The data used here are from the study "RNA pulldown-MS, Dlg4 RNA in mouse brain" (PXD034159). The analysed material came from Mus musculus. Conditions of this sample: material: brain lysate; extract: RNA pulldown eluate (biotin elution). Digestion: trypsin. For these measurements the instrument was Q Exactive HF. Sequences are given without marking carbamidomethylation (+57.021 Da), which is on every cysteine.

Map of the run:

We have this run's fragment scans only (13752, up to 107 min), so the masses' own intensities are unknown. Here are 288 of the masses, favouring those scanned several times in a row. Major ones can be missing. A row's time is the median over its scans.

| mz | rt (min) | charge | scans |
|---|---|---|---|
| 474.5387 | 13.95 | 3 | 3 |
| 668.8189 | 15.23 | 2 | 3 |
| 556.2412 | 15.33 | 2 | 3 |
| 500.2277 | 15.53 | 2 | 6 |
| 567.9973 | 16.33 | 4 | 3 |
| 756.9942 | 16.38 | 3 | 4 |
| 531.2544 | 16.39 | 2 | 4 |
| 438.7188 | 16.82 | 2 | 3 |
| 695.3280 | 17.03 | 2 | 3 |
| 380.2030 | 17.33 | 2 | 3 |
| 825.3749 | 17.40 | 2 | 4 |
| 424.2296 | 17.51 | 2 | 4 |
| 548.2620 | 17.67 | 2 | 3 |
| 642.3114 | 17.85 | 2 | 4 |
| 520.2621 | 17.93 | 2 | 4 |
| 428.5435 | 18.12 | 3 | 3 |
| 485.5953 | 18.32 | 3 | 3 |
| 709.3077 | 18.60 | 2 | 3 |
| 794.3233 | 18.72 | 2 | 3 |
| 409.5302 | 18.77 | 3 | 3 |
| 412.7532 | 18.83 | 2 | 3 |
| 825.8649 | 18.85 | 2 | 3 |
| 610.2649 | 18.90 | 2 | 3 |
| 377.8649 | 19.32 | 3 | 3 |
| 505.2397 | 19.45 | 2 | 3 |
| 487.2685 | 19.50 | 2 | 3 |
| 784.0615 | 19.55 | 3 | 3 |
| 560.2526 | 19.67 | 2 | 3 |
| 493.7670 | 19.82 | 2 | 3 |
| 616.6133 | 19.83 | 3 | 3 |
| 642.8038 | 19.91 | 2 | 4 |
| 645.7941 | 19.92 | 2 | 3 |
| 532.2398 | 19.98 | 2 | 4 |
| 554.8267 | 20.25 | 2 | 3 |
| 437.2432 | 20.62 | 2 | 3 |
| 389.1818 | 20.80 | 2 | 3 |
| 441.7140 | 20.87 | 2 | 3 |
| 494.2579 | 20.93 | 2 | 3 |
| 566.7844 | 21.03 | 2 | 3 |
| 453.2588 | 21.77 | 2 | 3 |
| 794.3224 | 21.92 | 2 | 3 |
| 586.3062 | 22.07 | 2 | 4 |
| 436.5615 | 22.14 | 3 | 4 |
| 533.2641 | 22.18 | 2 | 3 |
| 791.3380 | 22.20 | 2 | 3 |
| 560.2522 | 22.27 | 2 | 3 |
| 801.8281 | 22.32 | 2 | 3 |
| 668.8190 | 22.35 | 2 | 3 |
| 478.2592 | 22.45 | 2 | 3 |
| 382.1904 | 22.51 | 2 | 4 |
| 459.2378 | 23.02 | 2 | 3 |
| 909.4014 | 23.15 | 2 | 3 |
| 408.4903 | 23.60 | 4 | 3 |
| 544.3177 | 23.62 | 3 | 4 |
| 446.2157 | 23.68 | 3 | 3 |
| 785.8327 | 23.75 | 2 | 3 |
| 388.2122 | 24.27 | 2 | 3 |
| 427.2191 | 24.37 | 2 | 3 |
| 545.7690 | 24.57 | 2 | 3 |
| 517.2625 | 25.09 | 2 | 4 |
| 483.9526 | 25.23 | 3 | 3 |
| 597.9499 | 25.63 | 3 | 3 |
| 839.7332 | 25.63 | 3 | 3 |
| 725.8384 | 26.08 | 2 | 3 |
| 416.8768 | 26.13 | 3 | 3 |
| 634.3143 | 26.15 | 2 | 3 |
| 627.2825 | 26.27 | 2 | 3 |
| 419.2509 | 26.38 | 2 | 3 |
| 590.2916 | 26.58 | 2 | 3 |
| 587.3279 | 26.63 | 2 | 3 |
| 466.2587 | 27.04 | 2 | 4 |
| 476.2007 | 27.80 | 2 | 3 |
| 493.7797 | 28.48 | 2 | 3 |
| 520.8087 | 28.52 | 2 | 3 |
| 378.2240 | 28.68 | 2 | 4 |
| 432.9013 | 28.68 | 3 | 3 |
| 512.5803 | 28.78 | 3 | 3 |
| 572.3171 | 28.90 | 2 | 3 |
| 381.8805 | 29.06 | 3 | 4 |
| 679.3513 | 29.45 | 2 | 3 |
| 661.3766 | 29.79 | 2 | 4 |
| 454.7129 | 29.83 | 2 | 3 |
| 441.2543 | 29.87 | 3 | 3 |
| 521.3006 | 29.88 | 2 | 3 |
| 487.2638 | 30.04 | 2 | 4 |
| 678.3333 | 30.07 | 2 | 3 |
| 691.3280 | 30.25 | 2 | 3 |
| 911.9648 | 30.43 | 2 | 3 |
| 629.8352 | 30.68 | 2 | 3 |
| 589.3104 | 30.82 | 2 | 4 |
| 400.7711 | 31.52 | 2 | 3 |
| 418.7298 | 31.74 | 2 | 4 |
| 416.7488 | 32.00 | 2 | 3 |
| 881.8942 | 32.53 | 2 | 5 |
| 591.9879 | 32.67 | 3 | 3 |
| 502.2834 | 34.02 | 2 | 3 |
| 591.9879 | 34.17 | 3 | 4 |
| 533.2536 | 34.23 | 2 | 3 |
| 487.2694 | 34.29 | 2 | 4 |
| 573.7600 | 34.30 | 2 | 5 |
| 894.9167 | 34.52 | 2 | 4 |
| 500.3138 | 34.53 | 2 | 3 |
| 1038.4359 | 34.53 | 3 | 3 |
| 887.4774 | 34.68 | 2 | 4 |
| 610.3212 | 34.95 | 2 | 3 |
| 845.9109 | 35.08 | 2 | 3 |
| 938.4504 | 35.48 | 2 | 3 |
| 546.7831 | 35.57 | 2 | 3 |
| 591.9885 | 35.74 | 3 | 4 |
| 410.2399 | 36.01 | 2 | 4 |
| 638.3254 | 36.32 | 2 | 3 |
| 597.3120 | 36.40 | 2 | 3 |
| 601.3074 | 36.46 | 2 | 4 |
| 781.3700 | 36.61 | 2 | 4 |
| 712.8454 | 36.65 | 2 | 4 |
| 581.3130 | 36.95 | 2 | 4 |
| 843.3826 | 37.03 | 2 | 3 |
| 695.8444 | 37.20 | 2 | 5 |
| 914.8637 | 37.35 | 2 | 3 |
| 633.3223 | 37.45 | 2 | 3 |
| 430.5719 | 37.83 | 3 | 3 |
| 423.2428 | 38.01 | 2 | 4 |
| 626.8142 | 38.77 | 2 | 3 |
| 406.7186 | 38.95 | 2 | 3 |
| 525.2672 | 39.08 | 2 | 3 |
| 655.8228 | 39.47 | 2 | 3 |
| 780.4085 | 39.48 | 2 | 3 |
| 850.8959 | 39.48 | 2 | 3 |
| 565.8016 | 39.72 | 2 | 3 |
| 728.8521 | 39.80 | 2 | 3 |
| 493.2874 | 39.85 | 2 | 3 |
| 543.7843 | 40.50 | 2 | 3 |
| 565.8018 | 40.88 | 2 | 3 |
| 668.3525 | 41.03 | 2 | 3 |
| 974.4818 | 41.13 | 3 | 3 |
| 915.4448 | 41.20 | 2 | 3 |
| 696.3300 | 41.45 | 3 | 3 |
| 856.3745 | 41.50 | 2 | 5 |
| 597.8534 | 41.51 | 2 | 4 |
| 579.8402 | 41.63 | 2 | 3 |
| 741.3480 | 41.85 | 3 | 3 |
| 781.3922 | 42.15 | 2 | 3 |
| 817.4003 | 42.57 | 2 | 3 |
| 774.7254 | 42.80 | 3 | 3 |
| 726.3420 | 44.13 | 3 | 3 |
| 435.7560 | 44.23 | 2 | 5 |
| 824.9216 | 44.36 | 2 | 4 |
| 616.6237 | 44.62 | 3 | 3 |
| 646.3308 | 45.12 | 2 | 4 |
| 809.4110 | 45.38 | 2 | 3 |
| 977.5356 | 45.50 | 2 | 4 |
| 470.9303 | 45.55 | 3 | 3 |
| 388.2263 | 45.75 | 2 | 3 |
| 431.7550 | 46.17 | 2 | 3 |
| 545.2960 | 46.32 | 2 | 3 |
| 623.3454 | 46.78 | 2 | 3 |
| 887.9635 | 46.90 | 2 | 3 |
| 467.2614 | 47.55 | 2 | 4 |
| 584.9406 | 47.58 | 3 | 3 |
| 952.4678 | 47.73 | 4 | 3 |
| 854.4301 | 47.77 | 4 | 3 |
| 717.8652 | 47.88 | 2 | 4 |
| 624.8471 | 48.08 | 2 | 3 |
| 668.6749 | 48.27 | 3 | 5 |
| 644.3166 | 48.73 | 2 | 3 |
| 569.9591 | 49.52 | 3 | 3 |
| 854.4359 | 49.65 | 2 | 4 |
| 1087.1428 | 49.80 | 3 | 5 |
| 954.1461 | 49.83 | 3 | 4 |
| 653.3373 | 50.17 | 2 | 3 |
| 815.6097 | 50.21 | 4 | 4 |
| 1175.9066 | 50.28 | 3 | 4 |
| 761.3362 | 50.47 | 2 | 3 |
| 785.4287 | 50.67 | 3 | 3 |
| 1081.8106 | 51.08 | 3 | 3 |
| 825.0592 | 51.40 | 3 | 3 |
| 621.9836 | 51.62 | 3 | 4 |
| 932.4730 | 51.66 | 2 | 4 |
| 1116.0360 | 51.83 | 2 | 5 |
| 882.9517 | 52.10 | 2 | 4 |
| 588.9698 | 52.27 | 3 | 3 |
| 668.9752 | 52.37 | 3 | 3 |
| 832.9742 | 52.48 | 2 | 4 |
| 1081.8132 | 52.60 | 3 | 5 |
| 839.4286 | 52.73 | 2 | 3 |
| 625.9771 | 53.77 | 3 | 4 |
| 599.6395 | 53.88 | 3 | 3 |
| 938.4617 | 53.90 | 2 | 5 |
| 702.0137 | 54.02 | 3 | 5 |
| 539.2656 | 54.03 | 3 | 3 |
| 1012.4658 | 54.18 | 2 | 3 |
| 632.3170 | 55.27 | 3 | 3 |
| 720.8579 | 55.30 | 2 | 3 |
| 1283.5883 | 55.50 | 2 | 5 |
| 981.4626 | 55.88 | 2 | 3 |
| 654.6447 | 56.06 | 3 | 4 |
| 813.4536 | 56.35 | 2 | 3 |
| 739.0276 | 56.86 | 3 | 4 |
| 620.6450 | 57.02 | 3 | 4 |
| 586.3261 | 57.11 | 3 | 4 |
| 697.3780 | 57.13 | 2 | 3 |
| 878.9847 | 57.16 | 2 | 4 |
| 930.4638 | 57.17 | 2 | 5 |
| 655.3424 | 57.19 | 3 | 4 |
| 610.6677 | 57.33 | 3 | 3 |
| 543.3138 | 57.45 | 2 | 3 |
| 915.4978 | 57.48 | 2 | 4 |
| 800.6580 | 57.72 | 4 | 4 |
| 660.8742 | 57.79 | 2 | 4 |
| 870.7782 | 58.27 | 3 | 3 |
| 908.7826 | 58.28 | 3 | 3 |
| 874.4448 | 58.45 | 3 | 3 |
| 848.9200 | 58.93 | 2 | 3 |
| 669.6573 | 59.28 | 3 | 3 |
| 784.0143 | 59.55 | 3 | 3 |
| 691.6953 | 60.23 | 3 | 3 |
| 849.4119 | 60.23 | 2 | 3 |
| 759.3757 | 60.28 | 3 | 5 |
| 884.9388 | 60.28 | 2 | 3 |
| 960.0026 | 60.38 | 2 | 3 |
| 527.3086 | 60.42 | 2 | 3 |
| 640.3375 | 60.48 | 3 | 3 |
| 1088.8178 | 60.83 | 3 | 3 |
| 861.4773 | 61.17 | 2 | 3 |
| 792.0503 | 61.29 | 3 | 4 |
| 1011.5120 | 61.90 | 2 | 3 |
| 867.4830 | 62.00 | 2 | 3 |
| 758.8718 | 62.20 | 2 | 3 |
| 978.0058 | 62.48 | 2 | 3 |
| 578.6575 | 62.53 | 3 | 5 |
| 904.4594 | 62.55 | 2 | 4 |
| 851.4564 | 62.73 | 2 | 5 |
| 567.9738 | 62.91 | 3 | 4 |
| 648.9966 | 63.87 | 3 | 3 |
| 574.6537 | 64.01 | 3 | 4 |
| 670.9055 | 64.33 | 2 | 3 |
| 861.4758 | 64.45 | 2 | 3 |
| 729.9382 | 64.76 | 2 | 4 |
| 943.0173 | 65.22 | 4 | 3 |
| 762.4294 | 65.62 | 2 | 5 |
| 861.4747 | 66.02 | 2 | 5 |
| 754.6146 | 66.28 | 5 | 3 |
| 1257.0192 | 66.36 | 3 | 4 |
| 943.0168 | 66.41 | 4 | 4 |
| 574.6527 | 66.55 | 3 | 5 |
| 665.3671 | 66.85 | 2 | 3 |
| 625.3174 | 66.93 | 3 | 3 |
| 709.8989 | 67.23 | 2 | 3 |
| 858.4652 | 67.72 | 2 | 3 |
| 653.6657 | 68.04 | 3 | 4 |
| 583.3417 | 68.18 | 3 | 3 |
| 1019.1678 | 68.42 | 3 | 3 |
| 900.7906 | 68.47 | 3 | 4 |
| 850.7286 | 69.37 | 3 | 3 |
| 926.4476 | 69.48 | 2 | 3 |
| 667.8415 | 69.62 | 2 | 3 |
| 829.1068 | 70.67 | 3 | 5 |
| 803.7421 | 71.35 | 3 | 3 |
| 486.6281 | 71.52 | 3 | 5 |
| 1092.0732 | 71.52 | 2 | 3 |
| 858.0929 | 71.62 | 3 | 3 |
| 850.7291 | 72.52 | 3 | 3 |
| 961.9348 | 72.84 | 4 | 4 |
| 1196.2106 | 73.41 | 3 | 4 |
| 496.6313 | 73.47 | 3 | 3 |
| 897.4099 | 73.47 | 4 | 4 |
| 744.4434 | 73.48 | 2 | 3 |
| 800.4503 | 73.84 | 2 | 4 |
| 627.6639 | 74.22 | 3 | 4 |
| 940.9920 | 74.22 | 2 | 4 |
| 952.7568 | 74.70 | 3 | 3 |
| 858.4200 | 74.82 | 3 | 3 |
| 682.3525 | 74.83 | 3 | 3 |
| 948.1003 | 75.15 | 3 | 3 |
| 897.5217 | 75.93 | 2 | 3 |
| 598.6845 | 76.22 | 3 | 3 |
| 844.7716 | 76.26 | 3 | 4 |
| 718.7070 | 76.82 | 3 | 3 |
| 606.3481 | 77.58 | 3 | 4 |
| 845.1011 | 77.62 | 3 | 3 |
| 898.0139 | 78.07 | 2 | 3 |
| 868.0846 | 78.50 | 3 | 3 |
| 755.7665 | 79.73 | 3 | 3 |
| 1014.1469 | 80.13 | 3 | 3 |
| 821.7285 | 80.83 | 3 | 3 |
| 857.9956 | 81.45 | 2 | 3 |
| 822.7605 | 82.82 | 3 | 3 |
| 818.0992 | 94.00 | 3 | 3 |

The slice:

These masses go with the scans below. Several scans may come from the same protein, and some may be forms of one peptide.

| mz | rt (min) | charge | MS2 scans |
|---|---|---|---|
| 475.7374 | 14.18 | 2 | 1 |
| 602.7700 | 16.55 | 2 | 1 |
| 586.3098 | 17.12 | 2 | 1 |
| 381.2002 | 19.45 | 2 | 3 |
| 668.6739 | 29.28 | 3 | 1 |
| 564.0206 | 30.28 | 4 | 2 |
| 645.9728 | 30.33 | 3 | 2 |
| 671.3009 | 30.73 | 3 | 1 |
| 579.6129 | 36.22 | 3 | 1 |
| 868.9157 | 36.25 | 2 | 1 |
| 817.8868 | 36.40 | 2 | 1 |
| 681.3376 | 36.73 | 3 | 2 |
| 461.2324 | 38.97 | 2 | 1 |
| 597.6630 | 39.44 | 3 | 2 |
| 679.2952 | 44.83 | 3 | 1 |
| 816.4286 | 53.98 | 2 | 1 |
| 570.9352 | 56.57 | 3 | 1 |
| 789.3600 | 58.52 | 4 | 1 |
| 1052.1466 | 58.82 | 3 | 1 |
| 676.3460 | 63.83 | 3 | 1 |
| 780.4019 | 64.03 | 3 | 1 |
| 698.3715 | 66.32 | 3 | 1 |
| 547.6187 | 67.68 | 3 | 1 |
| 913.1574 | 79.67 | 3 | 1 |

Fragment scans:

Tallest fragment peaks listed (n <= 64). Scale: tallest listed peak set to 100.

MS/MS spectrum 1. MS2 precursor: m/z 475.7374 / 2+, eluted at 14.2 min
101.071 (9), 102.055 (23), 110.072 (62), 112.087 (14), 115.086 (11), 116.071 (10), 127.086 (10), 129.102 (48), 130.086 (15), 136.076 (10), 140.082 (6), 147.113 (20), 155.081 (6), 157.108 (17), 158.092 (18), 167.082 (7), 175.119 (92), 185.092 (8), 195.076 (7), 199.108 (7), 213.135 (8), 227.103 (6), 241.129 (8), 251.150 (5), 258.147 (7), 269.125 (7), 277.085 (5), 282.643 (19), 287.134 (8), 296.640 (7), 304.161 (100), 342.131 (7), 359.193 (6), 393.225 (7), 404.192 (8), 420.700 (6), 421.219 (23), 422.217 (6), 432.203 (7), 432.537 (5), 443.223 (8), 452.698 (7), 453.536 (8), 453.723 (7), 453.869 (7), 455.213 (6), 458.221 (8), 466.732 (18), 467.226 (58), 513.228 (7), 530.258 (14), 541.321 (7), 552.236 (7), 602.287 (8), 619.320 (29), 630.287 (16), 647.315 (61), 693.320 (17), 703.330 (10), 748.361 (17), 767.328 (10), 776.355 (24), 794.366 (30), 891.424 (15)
Match: RTYPEER (confidence 99%)
Marked peaks: 175.119: y1+, 304.161: y2+, 530.258: y4+, 693.320: y5+, 794.366: y6+, 421.219: b3+, 647.315: b5+, 776.355: b6+, 157.108: y1-H2O+, 158.092: y1-NH3+, 287.134: y2-NH3+, 513.228: y4-NH3+, 241.129: b2-NH3+, 404.192: b3-NH3+, 630.287: b5-NH3+, 393.225: a3+, 619.320: a5+, 748.361: a6+, 466.732: p-H2O++, 467.226: p-NH3++, 199.108: int PE-CO, 227.103: int PE, 102.055: imm E, 112.087: imm R-NH3, 136.076: imm Y

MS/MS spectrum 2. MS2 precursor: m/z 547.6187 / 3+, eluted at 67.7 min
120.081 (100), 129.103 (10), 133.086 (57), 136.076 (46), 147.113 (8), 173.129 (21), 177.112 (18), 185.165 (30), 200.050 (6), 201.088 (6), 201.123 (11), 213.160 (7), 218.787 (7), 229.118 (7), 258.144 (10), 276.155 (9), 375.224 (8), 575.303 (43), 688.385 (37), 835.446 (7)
Match: VLSLDDYFIAEVEK (confidence 99%)
Marked peaks: 147.113: y1+, 276.155: y2+, 375.224: y3+, 575.303: y5+, 688.385: y6+, 835.446: y7+, 213.160: b2+, 129.103: y1-H2O+, 258.144: y2-H2O+, 185.165: a2+, 173.129: int LS-CO, 201.088: int AE, 201.123: int LS, 229.118: int LD, 120.081: imm F, 136.076: imm Y

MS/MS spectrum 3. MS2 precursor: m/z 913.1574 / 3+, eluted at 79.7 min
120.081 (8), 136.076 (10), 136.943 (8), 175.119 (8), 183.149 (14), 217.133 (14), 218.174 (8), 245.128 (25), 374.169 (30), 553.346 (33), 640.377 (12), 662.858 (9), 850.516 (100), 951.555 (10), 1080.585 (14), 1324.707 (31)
Match: LLYGESPWGVTPIPFETPLSPPIAR (confidence 90%)
Marked peaks: 175.119: y1+, 553.346: y5+, 640.377: y6+, 850.516: y8+, 951.555: y9+, 1080.585: y10+, 1324.707: y12+, 662.858: y12++, 217.133: int PF-CO, 245.128: int PF, 374.169: int PFE, 120.081: imm F, 136.076: imm Y

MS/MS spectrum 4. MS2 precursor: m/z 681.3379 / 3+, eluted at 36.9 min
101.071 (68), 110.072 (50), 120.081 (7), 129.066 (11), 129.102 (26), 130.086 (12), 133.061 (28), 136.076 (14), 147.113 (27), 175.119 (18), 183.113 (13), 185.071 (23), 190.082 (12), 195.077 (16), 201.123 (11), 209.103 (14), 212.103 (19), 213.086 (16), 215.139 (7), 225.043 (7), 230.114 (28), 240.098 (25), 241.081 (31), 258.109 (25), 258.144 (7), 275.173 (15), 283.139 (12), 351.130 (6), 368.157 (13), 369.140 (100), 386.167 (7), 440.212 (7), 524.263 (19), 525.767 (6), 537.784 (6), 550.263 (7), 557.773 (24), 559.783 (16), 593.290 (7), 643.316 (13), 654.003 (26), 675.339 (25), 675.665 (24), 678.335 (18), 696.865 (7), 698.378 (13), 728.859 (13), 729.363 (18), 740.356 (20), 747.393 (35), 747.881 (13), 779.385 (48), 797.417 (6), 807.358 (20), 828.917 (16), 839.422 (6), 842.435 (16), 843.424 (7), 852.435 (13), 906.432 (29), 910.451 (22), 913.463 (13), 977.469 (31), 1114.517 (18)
Match: QEQVTTAVAHAVEQQM[Oxidation]QK (confidence 99%)
Marked peaks: 147.113: y1+, 275.173: y2+, 550.263: y4+, 678.335: y5+, 807.358: y6+, 906.432: y7+, 977.469: y8+, 1114.517: y9+, 557.773: y9++, 593.290: y10++, 728.859: y13++, 779.385: y14++, 828.917: y15++, 258.109: b2+, 386.167: b3+, 129.102: y1-H2O+, 130.086: y1-NH3+, 258.144: y2-NH3+, 842.435: y7-CH4SO+, 525.767: y9-CH4SO++, 696.865: y13-CH4SO++, 240.098: b2-H2O+, 241.081: b2-NH3+, 368.157: b3-H2O+, 369.140: b3-NH3+, 740.356: b7-H2O+, 839.422: b8-H2O+, 910.451: b9-H2O+, 524.263: b10-H2O++, 559.783: b11-H2O++, 101.071: a1+, 230.114: a2+, 675.339: p-H2O+++, 675.665: p-NH3+++, 183.113: int VT-H2O, 201.123: int VT, 209.103: int AH, 110.072: imm H, 729.363: y13++ isotope

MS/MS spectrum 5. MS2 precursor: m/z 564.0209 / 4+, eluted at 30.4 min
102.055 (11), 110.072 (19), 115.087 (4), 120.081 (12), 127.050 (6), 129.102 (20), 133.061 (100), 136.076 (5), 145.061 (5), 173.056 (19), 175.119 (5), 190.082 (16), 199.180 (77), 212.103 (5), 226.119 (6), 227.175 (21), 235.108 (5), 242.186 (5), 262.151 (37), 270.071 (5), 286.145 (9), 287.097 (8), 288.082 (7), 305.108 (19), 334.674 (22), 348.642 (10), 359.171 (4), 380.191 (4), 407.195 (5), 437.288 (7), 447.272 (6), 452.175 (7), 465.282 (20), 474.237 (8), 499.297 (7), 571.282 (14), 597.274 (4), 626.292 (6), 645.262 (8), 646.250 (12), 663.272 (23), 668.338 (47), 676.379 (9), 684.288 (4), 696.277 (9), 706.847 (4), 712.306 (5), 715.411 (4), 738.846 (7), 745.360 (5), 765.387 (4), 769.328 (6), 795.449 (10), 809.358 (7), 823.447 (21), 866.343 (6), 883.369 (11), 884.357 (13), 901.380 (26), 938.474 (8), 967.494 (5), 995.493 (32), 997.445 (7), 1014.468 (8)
Match: LKDFGSEPQM[Oxidation]ADHLPPPDSR (confidence 90%)
Marked peaks: 175.119: y1+, 262.151: y2+, 571.282: y5+, 286.145: y5++, 668.338: y6+, 334.674: y6++, 626.292: y11++, 738.846: y13++, 242.186: b2+, 359.171: y3-H2O+, 706.847: y13-CH4SO++, 997.445: y18-H2O++, 380.191: b7-H2O++, 407.195: int PPPD, 696.277: int PQM[Oxidation]ADH, 102.055: imm E, 110.072: imm H, 120.081: imm F

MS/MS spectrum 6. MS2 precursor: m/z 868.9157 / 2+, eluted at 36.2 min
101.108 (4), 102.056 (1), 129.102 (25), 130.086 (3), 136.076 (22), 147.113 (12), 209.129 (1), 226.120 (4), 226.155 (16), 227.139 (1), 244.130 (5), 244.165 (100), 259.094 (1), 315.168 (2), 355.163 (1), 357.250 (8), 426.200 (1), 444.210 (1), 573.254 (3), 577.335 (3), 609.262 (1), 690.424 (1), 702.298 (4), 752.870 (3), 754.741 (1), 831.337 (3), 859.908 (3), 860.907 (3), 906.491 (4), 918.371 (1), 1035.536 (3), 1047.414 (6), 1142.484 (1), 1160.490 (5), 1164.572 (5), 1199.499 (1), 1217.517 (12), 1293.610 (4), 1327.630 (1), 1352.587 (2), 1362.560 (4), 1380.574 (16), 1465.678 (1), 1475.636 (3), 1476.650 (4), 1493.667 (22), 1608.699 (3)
Match: KDAEEEESELGYIPK (confidence 99%)
Marked peaks: 147.113: y1+, 244.165: y2+, 357.250: y3+, 577.335: y5+, 690.424: y6+, 906.491: y8+, 1035.536: y9+, 1164.572: y10+, 1293.610: y11+, 244.130: b2+, 315.168: b3+, 444.210: b4+, 573.254: b5+, 702.298: b6+, 831.337: b7+, 918.371: b8+, 1047.414: b9+, 1160.490: b10+, 1217.517: b11+, 609.262: b11++, 1380.574: b12+, 1493.667: b13+, 129.102: y1-H2O+, 130.086: y1-NH3+, 226.155: y2-H2O+, 227.139: y2-NH3+, 226.120: b2-H2O+, 426.200: b4-H2O+, 1142.484: b10-H2O+, 1199.499: b11-H2O+, 1362.560: b12-H2O+, 1475.636: b13-H2O+, 1476.650: b13-NH3+, 101.108: a1+, 1352.587: a12+, 1465.678: a13+, 859.908: p-H2O++, 259.094: int EE, 102.056: imm E, 136.076: imm Y

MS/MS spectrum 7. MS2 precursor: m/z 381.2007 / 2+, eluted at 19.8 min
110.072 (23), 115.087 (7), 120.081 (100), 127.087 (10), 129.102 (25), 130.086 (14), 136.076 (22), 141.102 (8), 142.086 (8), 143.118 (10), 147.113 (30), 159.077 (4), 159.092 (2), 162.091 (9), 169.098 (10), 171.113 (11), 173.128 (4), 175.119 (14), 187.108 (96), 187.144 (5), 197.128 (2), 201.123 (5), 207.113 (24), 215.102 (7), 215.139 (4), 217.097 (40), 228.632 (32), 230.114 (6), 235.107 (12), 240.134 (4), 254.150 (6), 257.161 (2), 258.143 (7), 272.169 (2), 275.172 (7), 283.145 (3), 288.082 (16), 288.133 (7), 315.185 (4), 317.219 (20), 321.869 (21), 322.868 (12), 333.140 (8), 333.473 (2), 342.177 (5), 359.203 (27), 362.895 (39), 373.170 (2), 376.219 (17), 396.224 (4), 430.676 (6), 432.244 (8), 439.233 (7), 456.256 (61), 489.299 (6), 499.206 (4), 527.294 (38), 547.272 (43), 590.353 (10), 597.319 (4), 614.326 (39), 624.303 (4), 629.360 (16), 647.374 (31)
Match: FSAPPSR (confidence 98%)
Marked peaks: 175.119: y1+, 359.203: y3+, 456.256: y4+, 228.632: y4++, 527.294: y5+, 614.326: y6+, 235.107: b2+, 342.177: y3-NH3+, 439.233: y4-NH3+, 217.097: b2-H2O+, 288.133: b3-H2O+, 207.113: a2+, 120.081: imm F

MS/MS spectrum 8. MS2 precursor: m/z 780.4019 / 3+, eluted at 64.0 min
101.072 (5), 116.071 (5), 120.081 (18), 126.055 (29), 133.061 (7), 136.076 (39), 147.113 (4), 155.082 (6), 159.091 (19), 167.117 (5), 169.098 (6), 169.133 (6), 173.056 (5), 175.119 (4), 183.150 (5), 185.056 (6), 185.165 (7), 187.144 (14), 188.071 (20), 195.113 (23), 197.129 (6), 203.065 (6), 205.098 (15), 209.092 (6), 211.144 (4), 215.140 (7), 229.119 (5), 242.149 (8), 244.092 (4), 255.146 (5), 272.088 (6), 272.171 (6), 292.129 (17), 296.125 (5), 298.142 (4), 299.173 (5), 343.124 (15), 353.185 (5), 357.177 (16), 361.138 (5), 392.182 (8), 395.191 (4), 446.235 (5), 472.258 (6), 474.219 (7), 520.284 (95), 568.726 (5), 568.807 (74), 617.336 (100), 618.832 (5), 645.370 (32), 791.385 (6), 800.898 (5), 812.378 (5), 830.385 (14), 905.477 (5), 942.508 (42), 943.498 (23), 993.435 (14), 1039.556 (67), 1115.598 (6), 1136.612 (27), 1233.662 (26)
Match: DSSALQDLYIPPPPAEPYIPR (confidence 99%)
Marked peaks: 175.119: y1+, 272.171: y2+, 645.370: y5+, 942.508: y8+, 1039.556: y9+, 520.284: y9++, 1136.612: y10+, 568.807: y10++, 1233.662: y11+, 617.336: y11++, 203.065: b2+, 361.138: b4+, 474.219: b5+, 830.385: b8+, 993.435: b9+, 255.146: y2-NH3+, 185.056: b2-H2O+, 272.088: b3-H2O+, 343.124: b4-H2O+, 812.378: b8-H2O+, 167.117: int PP-CO, 169.098: int PA, 183.150: int IP-CO, 195.113: int PP, 211.144: int IP, 229.119: int DL, 242.149: int LQ, 244.092: int QD, 298.142: int PAE, 357.177: int LQD, 392.182: int DLY, 395.191: int PPAE, 101.072: imm Q, 136.076: imm Y

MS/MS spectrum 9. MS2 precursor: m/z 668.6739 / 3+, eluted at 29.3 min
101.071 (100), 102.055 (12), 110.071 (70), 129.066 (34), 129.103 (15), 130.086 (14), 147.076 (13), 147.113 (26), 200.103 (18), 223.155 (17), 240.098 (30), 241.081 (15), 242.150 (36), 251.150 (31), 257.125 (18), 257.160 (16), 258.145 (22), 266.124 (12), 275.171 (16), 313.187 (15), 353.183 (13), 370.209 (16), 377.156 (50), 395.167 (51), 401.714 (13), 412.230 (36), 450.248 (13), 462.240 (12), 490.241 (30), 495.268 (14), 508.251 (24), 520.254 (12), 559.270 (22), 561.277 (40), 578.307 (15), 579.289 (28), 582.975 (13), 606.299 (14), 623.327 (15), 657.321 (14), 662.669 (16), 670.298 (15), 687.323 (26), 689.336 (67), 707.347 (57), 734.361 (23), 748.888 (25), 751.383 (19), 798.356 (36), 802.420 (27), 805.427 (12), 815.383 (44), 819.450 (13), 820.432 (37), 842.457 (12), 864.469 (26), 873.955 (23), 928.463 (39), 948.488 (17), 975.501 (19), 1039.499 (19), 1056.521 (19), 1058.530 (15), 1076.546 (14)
Match: EQHLAQLQQLQQM[Oxidation]HQK (confidence 99%)
Marked peaks: 147.113: y1+, 275.171: y2+, 412.230: y3+, 559.270: y4+, 687.323: y5+, 815.383: y6+, 928.463: y7+, 1056.521: y8+, 748.888: y12++, 805.427: y13++, 873.955: y14++, 582.975: y14+++, 395.167: b3+, 508.251: b4+, 579.289: b5+, 707.347: b6+, 820.432: b7+, 948.488: b8+, 1076.546: b9+, 129.103: y1-H2O+, 130.086: y1-NH3+, 257.160: y2-H2O+, 258.145: y2-NH3+, 495.268: y4-CH4SO+, 623.327: y5-CH4SO+, 670.298: y5-NH3+, 751.383: y6-CH4SO+, 798.356: y6-NH3+, 864.469: y7-CH4SO+, 1039.499: y8-NH3+, 520.254: y8-NH3++, 240.098: b2-H2O+, 241.081: b2-NH3+, 377.156: b3-H2O+, 490.241: b4-H2O+, 561.277: b5-H2O+, 689.336: b6-H2O+, 802.420: b7-H2O+, 401.714: b7-H2O++, 1058.530: b9-H2O+, 102.055: a1+, 662.669: p-H2O+++, 200.103: int AQ, 223.155: int HL-CO, 242.150: int QL, 251.150: int HL, 257.125: int QQ, 266.124: int QH, 313.187: int LAQ, 370.209: int QLQ, 450.248: int QHLA, 101.071: imm Q, 110.071: imm H

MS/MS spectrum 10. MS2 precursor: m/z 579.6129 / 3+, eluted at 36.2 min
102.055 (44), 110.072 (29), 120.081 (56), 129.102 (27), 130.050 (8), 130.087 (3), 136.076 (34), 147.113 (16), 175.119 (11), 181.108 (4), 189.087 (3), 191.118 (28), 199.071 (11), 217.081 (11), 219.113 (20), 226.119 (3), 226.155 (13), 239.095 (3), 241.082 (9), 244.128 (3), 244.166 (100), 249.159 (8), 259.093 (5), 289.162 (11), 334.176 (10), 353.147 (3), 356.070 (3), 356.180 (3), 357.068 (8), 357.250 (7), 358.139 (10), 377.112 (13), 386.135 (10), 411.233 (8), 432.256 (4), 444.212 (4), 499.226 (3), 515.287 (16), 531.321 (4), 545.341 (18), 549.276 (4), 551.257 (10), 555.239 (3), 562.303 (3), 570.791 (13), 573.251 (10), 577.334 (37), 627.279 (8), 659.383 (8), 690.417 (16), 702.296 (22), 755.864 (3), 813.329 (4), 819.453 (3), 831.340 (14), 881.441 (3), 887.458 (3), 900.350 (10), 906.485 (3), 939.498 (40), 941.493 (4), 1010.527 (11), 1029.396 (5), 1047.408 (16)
The same neutral mass as scan 6, in a different charge state and at about the same time. The peaks in common include scan 6's b7+, b9+, y1+, y2+, y3+, y5+, y6+ and y8+.
Match: KDAEEEESELGYIPK (confidence 99%)
Marked peaks: 147.113: y1+, 244.166: y2+, 357.250: y3+, 577.334: y5+, 690.417: y6+, 819.453: y7+, 906.485: y8+, 244.128: b2+, 444.212: b4+, 573.251: b5+, 702.296: b6+, 831.340: b7+, 1047.408: b9+, 129.102: y1-H2O+, 130.087: y1-NH3+, 226.155: y2-H2O+, 226.119: b2-H2O+, 555.239: b5-H2O+, 813.329: b7-H2O+, 900.350: b8-H2O+, 1029.396: b9-H2O+, 334.176: int LGY, 102.055: imm E, 136.076: imm Y

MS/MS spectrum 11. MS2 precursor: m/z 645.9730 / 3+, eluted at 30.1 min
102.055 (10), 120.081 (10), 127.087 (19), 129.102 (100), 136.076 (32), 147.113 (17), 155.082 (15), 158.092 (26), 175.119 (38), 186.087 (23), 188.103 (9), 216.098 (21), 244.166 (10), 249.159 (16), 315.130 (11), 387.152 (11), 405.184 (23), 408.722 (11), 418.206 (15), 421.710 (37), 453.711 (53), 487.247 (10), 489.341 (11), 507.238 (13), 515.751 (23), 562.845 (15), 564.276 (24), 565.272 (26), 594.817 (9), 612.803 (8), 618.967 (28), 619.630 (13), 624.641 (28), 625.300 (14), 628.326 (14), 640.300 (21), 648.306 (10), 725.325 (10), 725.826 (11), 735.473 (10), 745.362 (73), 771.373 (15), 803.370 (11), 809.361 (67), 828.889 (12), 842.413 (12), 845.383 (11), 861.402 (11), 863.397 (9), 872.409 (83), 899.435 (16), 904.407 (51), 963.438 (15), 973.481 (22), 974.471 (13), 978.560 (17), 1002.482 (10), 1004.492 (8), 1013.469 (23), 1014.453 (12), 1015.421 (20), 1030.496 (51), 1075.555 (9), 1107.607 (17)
Match: KSDRPPYEGPPM[Oxidation]FGGER (confidence 99%)
Marked peaks: 175.119: y1+, 418.206: y4+, 565.272: y5+, 809.361: y7+, 405.184: y7++, 453.711: y8++, 963.438: y9+, 725.325: y13++, 803.370: y14++, 904.407: y16++, 973.481: b8+, 487.247: b8++, 1030.496: b9+, 515.751: b9++, 564.276: b10++, 612.803: b11++, 158.092: y1-NH3+, 648.306: y6-CH4SO+, 745.362: y7-CH4SO+, 842.413: y8-CH4SO+, 421.710: y8-CH4SO++, 899.435: y9-CH4SO+, 771.373: y14-CH4SO++, 872.409: y16-CH4SO++, 1013.469: b9-NH3+, 507.238: b9-NH3++, 624.641: p-CH4SO+++, 640.300: p-NH3+++, 127.087: int GP-CO, 155.082: int GP, 102.055: imm E, 120.081: imm F, 136.076: imm Y, 725.826: y13++ isotope

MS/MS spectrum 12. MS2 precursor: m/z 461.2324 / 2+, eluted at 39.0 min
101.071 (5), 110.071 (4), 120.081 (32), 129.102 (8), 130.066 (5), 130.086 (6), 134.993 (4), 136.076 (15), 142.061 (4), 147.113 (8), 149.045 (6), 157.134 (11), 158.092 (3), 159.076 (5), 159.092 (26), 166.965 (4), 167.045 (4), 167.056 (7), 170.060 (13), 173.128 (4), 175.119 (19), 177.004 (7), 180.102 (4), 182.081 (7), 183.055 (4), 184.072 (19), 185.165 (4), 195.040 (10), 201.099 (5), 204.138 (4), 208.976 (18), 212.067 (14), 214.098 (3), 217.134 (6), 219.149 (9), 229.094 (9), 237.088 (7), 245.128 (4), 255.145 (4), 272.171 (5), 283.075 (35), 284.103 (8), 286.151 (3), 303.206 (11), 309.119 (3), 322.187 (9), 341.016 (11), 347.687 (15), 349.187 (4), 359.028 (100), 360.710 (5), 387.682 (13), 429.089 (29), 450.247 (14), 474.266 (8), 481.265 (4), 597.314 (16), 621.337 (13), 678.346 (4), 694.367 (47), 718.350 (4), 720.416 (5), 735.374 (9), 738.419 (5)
Match: WNFTTPR (confidence 99%)
Marked peaks: 175.119: y1+, 272.171: y2+, 474.266: y4+, 621.337: y5+, 735.374: y6+, 158.092: y1-NH3+, 255.145: y2-NH3+, 718.350: y6-NH3+, 284.103: b2-NH3+, 120.081: imm F, 159.092: imm W

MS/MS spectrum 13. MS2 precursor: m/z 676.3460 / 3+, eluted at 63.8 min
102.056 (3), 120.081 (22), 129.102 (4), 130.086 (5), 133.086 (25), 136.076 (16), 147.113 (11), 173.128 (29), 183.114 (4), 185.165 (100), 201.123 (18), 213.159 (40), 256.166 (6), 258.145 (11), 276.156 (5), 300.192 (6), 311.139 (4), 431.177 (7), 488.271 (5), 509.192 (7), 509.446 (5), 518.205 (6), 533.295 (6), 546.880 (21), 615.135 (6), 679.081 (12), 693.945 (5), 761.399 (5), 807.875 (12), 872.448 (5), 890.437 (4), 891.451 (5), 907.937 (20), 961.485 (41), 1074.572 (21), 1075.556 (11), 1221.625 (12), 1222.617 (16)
Against scan 2, this peptide measures about 386.18 Da heavier. Shared peaks include scan 2's b2+, y1+ and y2+. Moved by the same mass: that scan's y3+ to 761.399 (y6+ here), y5+ to 961.485 (y8+ here), y6+ to 1074.572 (y9+ here), y7+ to 1221.625 (y10+ here).
Match: VLSLDDYFIAEVEKEEK (confidence 99%)
Marked peaks: 147.113: y1+, 276.156: y2+, 533.295: y4+, 761.399: y6+, 890.437: y7+, 961.485: y8+, 1074.572: y9+, 1221.625: y10+, 807.875: y13++, 907.937: y15++, 213.159: b2+, 300.192: b3+, 129.102: y1-H2O+, 130.086: y1-NH3+, 258.145: y2-H2O+, 872.448: y7-H2O+, 185.165: a2+, 173.128: int LS-CO, 183.114: int LS-H2O, 201.123: int LS, 311.139: int YF, 431.177: int SLDD, 102.056: imm E, 120.081: imm F, 136.076: imm Y

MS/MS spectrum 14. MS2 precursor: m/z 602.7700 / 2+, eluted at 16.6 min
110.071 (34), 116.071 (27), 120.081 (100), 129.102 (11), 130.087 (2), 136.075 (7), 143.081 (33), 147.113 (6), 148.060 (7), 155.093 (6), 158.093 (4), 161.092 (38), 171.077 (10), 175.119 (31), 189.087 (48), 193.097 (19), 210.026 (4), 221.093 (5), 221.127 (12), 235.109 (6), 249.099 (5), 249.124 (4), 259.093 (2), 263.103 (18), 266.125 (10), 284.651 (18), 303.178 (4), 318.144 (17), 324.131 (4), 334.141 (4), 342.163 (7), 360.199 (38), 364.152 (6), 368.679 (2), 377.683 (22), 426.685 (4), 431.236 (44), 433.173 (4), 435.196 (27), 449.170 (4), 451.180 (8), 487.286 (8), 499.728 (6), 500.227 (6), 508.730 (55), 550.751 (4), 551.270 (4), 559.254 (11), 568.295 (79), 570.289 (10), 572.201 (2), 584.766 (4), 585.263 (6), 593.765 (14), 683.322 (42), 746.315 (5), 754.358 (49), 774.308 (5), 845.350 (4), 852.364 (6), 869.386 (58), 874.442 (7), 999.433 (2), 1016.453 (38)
Match: STFDADHAGQR (confidence 99%)
Marked peaks: 175.119: y1+, 303.178: y2+, 360.199: y3+, 431.236: y4+, 568.295: y5+, 284.651: y5++, 683.322: y6+, 342.163: y6++, 754.358: y7+, 377.683: y7++, 869.386: y8+, 435.196: y8++, 1016.453: y9+, 508.730: y9++, 559.254: y10++, 189.087: b2+, 451.180: b4+, 774.308: b7+, 158.093: y1-NH3+, 551.270: y5-NH3+, 368.679: y7-H2O++, 852.364: y8-NH3+, 426.685: y8-NH3++, 999.433: y9-NH3+, 499.728: y9-H2O++, 171.077: b2-H2O+, 318.144: b3-H2O+, 433.173: b4-H2O+, 161.092: a2+, 746.315: a7+, 593.765: p-H2O++, 221.127: int TF-CO, 235.109: int FD-CO, 249.124: int TF, 263.103: int FD, 266.125: int HAG, 324.131: int ADH, 334.141: int FDA, 364.152: int TFD, 110.071: imm H, 120.081: imm F, 500.227: y9-H2O++ isotope

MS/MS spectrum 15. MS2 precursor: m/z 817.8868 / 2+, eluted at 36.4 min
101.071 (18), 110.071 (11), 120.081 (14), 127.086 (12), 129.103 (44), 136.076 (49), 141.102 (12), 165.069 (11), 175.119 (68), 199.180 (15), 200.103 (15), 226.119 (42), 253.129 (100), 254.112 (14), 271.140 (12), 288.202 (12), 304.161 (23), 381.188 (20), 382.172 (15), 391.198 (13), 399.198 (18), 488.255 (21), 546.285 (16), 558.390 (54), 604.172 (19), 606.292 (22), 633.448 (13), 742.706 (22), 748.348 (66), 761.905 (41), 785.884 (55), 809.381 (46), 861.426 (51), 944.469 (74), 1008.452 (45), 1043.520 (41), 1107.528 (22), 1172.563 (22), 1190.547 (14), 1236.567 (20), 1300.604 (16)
Match: no reliable match

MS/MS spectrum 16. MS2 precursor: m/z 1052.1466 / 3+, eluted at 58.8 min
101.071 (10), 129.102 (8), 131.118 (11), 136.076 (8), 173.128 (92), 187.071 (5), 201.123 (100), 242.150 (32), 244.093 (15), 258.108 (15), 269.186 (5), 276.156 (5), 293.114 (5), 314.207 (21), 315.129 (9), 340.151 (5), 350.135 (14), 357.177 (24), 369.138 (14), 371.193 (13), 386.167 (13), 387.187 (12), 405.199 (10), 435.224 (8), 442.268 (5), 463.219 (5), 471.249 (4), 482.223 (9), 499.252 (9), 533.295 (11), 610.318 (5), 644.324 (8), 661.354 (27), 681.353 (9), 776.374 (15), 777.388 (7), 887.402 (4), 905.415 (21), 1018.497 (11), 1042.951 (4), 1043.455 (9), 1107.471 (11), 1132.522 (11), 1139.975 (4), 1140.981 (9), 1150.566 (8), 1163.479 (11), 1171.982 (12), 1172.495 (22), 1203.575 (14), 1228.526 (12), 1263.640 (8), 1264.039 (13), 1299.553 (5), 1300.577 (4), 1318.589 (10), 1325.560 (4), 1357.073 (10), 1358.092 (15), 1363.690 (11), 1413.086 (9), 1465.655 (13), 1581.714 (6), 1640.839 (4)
Match: SLLQDAAIEEVEM[Oxidation]EDFDANIEDQKEEK (confidence 99%)
Marked peaks: 276.156: y2+, 405.199: y3+, 533.295: y4+, 661.354: y5+, 776.374: y6+, 905.415: y7+, 1018.497: y8+, 1132.522: y9+, 1203.575: y10+, 1318.589: y11+, 1465.655: y12+, 1042.951: y17++, 1107.471: y18++, 1171.982: y19++, 1228.526: y20++, 1264.039: y21++, 1299.553: y22++, 1357.073: y23++, 201.123: b2+, 314.207: b3+, 442.268: b4+, 129.102: y1-H2O+, 387.187: y3-H2O+, 644.324: y5-NH3+, 887.402: y7-H2O+, 1300.577: y11-H2O+, 1163.479: y19-NH3++, 610.318: b6-H2O+, 681.353: b7-H2O+, 173.128: a2+, 187.071: int DA, 242.150: int LQ, 244.093: int QD, 258.108: int DAA, 315.129: int QDA, 357.177: int LQD, 371.193: int DAAI, 386.167: int QDAA, 101.071: imm Q, 1043.455: y17++ isotope

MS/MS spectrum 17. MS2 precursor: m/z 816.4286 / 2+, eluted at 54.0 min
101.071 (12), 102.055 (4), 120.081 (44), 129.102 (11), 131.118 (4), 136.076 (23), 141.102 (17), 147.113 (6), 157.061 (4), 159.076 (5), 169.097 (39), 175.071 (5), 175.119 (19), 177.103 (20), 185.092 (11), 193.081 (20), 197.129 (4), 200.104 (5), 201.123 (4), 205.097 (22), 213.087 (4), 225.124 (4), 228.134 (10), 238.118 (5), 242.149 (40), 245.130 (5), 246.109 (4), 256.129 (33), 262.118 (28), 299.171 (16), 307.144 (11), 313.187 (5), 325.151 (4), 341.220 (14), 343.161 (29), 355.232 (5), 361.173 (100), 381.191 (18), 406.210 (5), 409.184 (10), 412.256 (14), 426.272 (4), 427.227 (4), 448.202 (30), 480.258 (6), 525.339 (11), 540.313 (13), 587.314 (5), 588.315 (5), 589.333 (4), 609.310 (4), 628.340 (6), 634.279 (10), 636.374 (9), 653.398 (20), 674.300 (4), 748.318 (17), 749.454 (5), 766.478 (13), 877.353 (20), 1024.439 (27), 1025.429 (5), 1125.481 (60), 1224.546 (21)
Match: IQVAQLLSTTESPASS (confidence 99%)
Marked peaks: 193.081: y2+, 361.173: y4+, 448.202: y5+, 242.149: b2+, 341.220: b3+, 412.256: b4+, 540.313: b5+, 653.398: b6+, 766.478: b7+, 175.071: y2-H2O+, 246.109: y3-H2O+, 343.161: y4-H2O+, 225.124: b2-NH3+, 636.374: b6-NH3+, 749.454: b7-NH3+, 238.118: int SPA-H2O, 256.129: int SPA, 299.171: int QVA, 313.187: int AQL, 355.232: int QLL, 426.272: int AQLL, 427.227: int QVAQ, 101.071: imm Q, 102.055: imm E
Likely co-fragmented peptide: GFGFVTFENSADADR (2+), giving 175.119: y1+, 205.097: b2+, 262.118: b3+, 409.184: b4+, 634.279: y6+, 748.318: y7+, 1125.481: y10+, 1224.546: y11+

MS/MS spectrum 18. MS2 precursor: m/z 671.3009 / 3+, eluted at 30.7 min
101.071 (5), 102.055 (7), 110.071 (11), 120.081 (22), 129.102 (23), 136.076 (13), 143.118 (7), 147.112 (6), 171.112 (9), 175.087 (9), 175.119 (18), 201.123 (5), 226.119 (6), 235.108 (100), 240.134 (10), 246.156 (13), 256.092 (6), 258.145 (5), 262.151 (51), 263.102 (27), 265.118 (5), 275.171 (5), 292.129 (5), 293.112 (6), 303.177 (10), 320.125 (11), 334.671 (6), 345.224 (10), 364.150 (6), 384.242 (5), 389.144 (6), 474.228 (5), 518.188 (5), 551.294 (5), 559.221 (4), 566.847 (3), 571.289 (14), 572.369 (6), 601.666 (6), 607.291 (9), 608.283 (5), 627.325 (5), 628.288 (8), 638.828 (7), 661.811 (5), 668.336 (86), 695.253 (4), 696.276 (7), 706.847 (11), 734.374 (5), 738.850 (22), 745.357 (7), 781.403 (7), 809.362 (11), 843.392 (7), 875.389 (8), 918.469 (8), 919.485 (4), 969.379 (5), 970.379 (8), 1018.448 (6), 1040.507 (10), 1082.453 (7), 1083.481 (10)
Against scan 5, this peptide measures about 241.17 Da lighter. The peaks in common include scan 5's y1+, y2+, y5+, y6+, y6++ and y13++.
Match: DFGSEPQM[Oxidation]ADHLPPPDSR (confidence 99%)
Marked peaks: 175.119: y1+, 262.151: y2+, 474.228: y4+, 571.289: y5+, 668.336: y6+, 334.671: y6++, 918.469: y8+, 738.850: y13++, 875.389: y16++, 263.102: b2+, 320.125: b3+, 706.847: y13-CH4SO++, 843.392: y16-CH4SO++, 389.144: b4-H2O+, 518.188: b5-H2O+, 809.362: b15-H2O++, 235.108: a2+, 292.129: a3+, 226.119: int PQ, 559.221: int PQM[Oxidation]AD, 696.276: int PQM[Oxidation]ADH, 101.071: imm Q, 102.055: imm E, 110.071: imm H, 120.081: imm F

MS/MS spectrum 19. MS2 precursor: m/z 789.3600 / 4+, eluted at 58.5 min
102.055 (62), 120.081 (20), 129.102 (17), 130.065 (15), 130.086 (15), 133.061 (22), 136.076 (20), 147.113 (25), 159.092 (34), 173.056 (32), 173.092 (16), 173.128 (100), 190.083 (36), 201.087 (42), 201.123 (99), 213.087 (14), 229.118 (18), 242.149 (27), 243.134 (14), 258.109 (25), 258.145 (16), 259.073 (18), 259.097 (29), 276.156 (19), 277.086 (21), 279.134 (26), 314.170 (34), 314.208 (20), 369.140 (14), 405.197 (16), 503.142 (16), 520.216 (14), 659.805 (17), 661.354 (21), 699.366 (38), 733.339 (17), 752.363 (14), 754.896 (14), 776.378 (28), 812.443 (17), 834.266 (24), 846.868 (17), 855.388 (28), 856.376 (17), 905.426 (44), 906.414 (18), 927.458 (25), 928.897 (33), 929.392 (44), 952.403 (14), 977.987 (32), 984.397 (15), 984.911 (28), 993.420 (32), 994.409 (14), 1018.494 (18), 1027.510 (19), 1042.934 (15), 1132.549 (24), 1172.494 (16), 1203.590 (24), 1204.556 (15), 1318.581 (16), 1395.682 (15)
Same neutral mass as scan 16, at another charge and at about the same time. Recurring here: that scan's y2+, y3+, y5+, y6+, y7+, y8+, y10+ and y17++.
Match: SLLQDAAIEEVEM[Oxidation]EDFDANIEDQKEEK (confidence 99%)
Marked peaks: 147.113: y1+, 276.156: y2+, 405.197: y3+, 661.354: y5+, 776.378: y6+, 905.426: y7+, 1018.494: y8+, 1132.549: y9+, 1203.590: y10+, 659.805: y11++, 733.339: y12++, 855.388: y14++, 928.897: y15++, 993.420: y16++, 1042.934: y17++, 201.123: b2+, 314.208: b3+, 699.366: b7+, 812.443: b8+, 129.102: y1-H2O+, 130.086: y1-NH3+, 258.145: y2-H2O+, 846.868: y14-NH3++, 984.397: y16-H2O++, 984.911: y16-NH3++, 173.128: a2+, 229.118: int EV, 242.149: int LQ, 243.134: int IE, 258.109: int DAA, 259.073: int EM[Oxidation]-H2O, 277.086: int EM[Oxidation], 314.170: int AIE, 102.055: imm E, 120.081: imm F, 929.392: y15++ isotope

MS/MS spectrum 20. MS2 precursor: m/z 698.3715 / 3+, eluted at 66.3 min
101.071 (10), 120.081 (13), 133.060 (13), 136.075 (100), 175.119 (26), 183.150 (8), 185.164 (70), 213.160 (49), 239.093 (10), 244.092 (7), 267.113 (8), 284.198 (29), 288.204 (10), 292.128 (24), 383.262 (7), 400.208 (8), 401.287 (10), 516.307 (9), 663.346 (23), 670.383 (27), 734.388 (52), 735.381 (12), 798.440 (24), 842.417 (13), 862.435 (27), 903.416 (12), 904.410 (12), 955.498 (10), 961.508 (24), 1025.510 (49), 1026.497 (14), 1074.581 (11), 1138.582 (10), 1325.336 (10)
Match: VIAVDQSEILYQAM[Oxidation]DIIR (confidence 99%)
Marked peaks: 175.119: y1+, 288.204: y2+, 401.287: y3+, 516.307: y4+, 663.346: y5+, 734.388: y6+, 862.435: y7+, 1025.510: y8+, 1138.582: y9+, 213.160: b2+, 284.198: b3+, 383.262: b4+, 842.417: b8+, 955.498: b9+, 670.383: y6-CH4SO+, 798.440: y7-CH4SO+, 961.508: y8-CH4SO+, 185.164: a2+, 244.092: int DQ, 292.128: int YQ, 101.071: imm Q, 136.075: imm Y

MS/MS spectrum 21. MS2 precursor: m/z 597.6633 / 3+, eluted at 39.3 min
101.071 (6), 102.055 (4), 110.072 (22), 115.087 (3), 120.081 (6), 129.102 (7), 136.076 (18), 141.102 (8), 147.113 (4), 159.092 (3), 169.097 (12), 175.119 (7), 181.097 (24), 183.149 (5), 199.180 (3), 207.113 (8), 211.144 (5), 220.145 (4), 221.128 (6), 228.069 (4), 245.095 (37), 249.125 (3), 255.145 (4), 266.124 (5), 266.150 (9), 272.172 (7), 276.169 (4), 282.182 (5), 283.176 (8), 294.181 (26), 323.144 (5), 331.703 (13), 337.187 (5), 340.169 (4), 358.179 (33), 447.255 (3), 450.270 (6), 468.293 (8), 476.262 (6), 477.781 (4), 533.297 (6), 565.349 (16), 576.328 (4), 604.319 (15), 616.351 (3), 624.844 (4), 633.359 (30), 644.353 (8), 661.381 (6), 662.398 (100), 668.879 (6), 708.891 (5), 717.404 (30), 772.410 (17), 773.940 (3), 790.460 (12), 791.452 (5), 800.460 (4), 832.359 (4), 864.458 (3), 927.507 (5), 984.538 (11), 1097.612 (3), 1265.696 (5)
Match: M[Oxidation]PLPAPALGHQPPPVPR (confidence 99%)
Marked peaks: 175.119: y1+, 272.172: y2+, 468.293: y4+, 565.349: y5+, 283.176: y5++, 662.398: y6+, 331.703: y6++, 790.460: y7+, 927.507: y8+, 984.538: y9+, 1097.612: y10+, 1265.696: y12+, 633.359: y12++, 668.879: y13++, 717.404: y14++, 773.940: y15++, 245.095: b2+, 358.179: b3+, 864.458: b9+, 255.145: y2-NH3+, 624.844: y12-NH3++, 708.891: y14-NH3++, 181.097: b2-CH4SO+, 294.181: b3-CH4SO+, 340.169: b3-H2O+, 800.460: b9-CH4SO+, 576.328: p-CH4SO+++, 141.102: int PA-CO, 169.097: int PA, 183.149: int PL-CO, 211.144: int PL, 266.124: int HQ, 266.150: int PAP, 282.182: int LPA, 323.144: int GHQ, 337.187: int PAPA, 450.270: int PAPAL, 476.262: int PALGH, 604.319: int PALGHQ, 101.071: imm Q, 110.072: imm H

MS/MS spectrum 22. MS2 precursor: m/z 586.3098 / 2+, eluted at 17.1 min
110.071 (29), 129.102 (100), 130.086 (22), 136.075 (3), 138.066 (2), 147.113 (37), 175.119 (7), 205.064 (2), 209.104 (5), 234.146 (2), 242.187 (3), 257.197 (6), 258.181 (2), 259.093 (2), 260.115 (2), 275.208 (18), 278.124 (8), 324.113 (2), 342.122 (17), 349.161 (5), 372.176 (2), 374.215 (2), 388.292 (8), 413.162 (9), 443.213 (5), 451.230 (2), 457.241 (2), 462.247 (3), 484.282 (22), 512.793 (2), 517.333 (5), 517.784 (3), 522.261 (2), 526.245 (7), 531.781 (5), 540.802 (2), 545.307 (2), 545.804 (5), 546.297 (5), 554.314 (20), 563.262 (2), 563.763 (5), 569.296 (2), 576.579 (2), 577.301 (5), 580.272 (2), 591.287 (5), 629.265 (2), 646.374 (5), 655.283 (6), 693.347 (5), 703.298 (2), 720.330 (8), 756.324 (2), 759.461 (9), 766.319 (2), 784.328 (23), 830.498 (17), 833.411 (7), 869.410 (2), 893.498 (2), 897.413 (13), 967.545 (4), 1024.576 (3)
Match: M[Oxidation]GHALEEIKK (confidence 99%)
Marked peaks: 147.113: y1+, 275.208: y2+, 388.292: y3+, 517.333: y4+, 646.374: y5+, 759.461: y6+, 830.498: y7+, 484.282: y8++, 1024.576: y9+, 512.793: y9++, 205.064: b2+, 342.122: b3+, 413.162: b4+, 526.245: b5+, 655.283: b6+, 784.328: b7+, 897.413: b8+, 129.102: y1-H2O+, 130.086: y1-NH3+, 257.197: y2-H2O+, 258.181: y2-NH3+, 278.124: b3-CH4SO+, 324.113: b3-H2O+, 349.161: b4-CH4SO+, 462.247: b5-CH4SO+, 591.287: b6-CH4SO+, 720.330: b7-CH4SO+, 766.319: b7-H2O+, 833.411: b8-CH4SO+, 554.314: p-CH4SO++, 577.301: p-H2O++, 209.104: int HA, 242.187: int IK, 259.093: int EE, 372.176: int LEE, 443.213: int ALEE, 451.230: int HALE, 110.071: imm H

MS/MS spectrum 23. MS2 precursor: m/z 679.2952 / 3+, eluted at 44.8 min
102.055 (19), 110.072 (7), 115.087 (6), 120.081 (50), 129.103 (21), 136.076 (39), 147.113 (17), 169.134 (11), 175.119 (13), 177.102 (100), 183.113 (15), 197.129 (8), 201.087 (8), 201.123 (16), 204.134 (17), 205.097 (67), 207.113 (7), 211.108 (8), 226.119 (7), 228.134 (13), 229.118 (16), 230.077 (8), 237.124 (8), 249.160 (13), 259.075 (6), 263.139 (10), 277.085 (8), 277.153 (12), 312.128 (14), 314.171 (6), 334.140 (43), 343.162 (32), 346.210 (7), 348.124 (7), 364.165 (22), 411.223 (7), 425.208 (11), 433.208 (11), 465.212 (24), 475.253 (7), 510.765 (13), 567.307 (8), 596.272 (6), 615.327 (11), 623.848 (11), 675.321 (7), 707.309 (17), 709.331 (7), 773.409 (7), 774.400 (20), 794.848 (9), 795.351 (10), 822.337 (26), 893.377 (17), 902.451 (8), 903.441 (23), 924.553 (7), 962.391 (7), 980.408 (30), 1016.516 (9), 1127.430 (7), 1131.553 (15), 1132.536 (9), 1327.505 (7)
Match: GFEVYLAEM[Oxidation]SADNQTCGK (confidence 99%)
Marked peaks: 147.113: y1+, 204.134: y2+, 364.165: y3+, 465.212: y4+, 707.309: y6+, 822.337: y7+, 893.377: y8+, 980.408: y9+, 205.097: b2+, 334.140: b3+, 433.208: b4+, 596.272: b5+, 129.103: y1-H2O+, 962.391: y9-H2O+, 177.102: a2+, 201.087: int AE, 201.123: int EV-CO, 211.108: int EV-H2O, 229.118: int EV, 230.077: int DN, 249.160: int YL-CO, 259.075: int EM[Oxidation]-H2O, 263.139: int VY, 277.085: int EM[Oxidation], 277.153: int YL, 314.171: int LAE, 348.124: int AEM[Oxidation], 102.055: imm E, 120.081: imm F, 136.076: imm Y

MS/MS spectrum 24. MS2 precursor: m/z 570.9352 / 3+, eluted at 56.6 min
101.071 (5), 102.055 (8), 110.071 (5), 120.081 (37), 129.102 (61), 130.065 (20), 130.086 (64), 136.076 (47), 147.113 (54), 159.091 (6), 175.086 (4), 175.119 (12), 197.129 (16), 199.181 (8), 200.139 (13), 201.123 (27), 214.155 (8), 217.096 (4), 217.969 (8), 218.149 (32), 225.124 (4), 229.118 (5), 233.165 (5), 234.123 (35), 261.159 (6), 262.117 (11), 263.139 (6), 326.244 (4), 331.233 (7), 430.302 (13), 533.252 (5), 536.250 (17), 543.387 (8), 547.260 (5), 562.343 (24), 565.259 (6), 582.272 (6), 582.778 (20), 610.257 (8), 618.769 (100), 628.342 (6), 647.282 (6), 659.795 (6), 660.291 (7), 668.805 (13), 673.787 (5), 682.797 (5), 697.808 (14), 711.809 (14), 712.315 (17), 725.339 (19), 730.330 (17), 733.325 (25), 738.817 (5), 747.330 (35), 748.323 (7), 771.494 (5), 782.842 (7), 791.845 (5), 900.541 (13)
Match: none found

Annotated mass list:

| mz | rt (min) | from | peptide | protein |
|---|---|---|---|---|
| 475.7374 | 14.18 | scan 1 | RTYPEER | Ylpm1 |
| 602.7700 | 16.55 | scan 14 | STFDADHAGQR | Ylpm1 |
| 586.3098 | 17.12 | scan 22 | M[Oxidation]GHALEEIKK | Khdrbs3 |
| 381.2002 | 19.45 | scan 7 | FSAPPSR | a variant or close relative of Ylpm1 |
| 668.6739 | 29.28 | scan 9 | EQHLAQLQQLQQM[Oxidation]HQK | Ylpm1 |
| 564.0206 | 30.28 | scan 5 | LKDFGSEPQM[Oxidation]ADHLPPPDSR | Ylpm1 |
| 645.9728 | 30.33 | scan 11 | KSDRPPYEGPPM[Oxidation]FGGER | Ylpm1 |
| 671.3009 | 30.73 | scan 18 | DFGSEPQM[Oxidation]ADHLPPPDSR | Ylpm1 |
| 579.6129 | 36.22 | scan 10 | KDAEEEESELGYIPK | Ylpm1 |
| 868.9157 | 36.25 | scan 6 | KDAEEEESELGYIPK | Ylpm1 |
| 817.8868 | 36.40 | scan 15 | unassigned | - |
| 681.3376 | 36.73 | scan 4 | QEQVTTAVAHAVEQQM[Oxidation]QK | Cherp |
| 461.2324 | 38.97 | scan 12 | WNFTTPR | Ckap5 |
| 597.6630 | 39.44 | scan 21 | M[Oxidation]PLPAPALGHQPPPVPR | Ylpm1 |
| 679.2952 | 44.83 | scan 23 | GFEVYLAEM[Oxidation]SADNQTCGK | Ylpm1 |
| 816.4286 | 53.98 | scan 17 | IQVAQLLSTTESPASS | Acacb |
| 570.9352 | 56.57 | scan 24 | unassigned | - |
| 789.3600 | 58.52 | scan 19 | SLLQDAAIEEVEM[Oxidation]EDFDANIEDQKEEK | Ylpm1 |
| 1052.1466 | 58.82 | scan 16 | SLLQDAAIEEVEM[Oxidation]EDFDANIEDQKEEK | Ylpm1 |
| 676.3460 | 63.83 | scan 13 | VLSLDDYFIAEVEKEEK | Ylpm1 |
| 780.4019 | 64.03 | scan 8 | DSSALQDLYIPPPPAEPYIPR | Cnksr2 |
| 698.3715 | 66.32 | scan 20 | VIAVDQSEILYQAM[Oxidation]DIIR | Prmt3 |
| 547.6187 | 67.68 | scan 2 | VLSLDDYFIAEVEK | Ylpm1 |
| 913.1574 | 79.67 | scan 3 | LLYGESPWGVTPIPFETPLSPPIAR | Acacb |

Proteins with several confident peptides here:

- Scans 1, 2, 5, 6, 7, 9, 10, 11, 13, 14, 16, 18, 19, 21 and 23: 13 peptides of YLP motif-containing protein 1 (Ylpm1, Q9R0I7) or of its close relatives.
- Scans 3 and 17: 2 peptides of Acetyl-CoA carboxylase 2 (Acacb, E9Q4Z2). These scans cover residues 611-635 and 2433-2448 of its 2448 residues.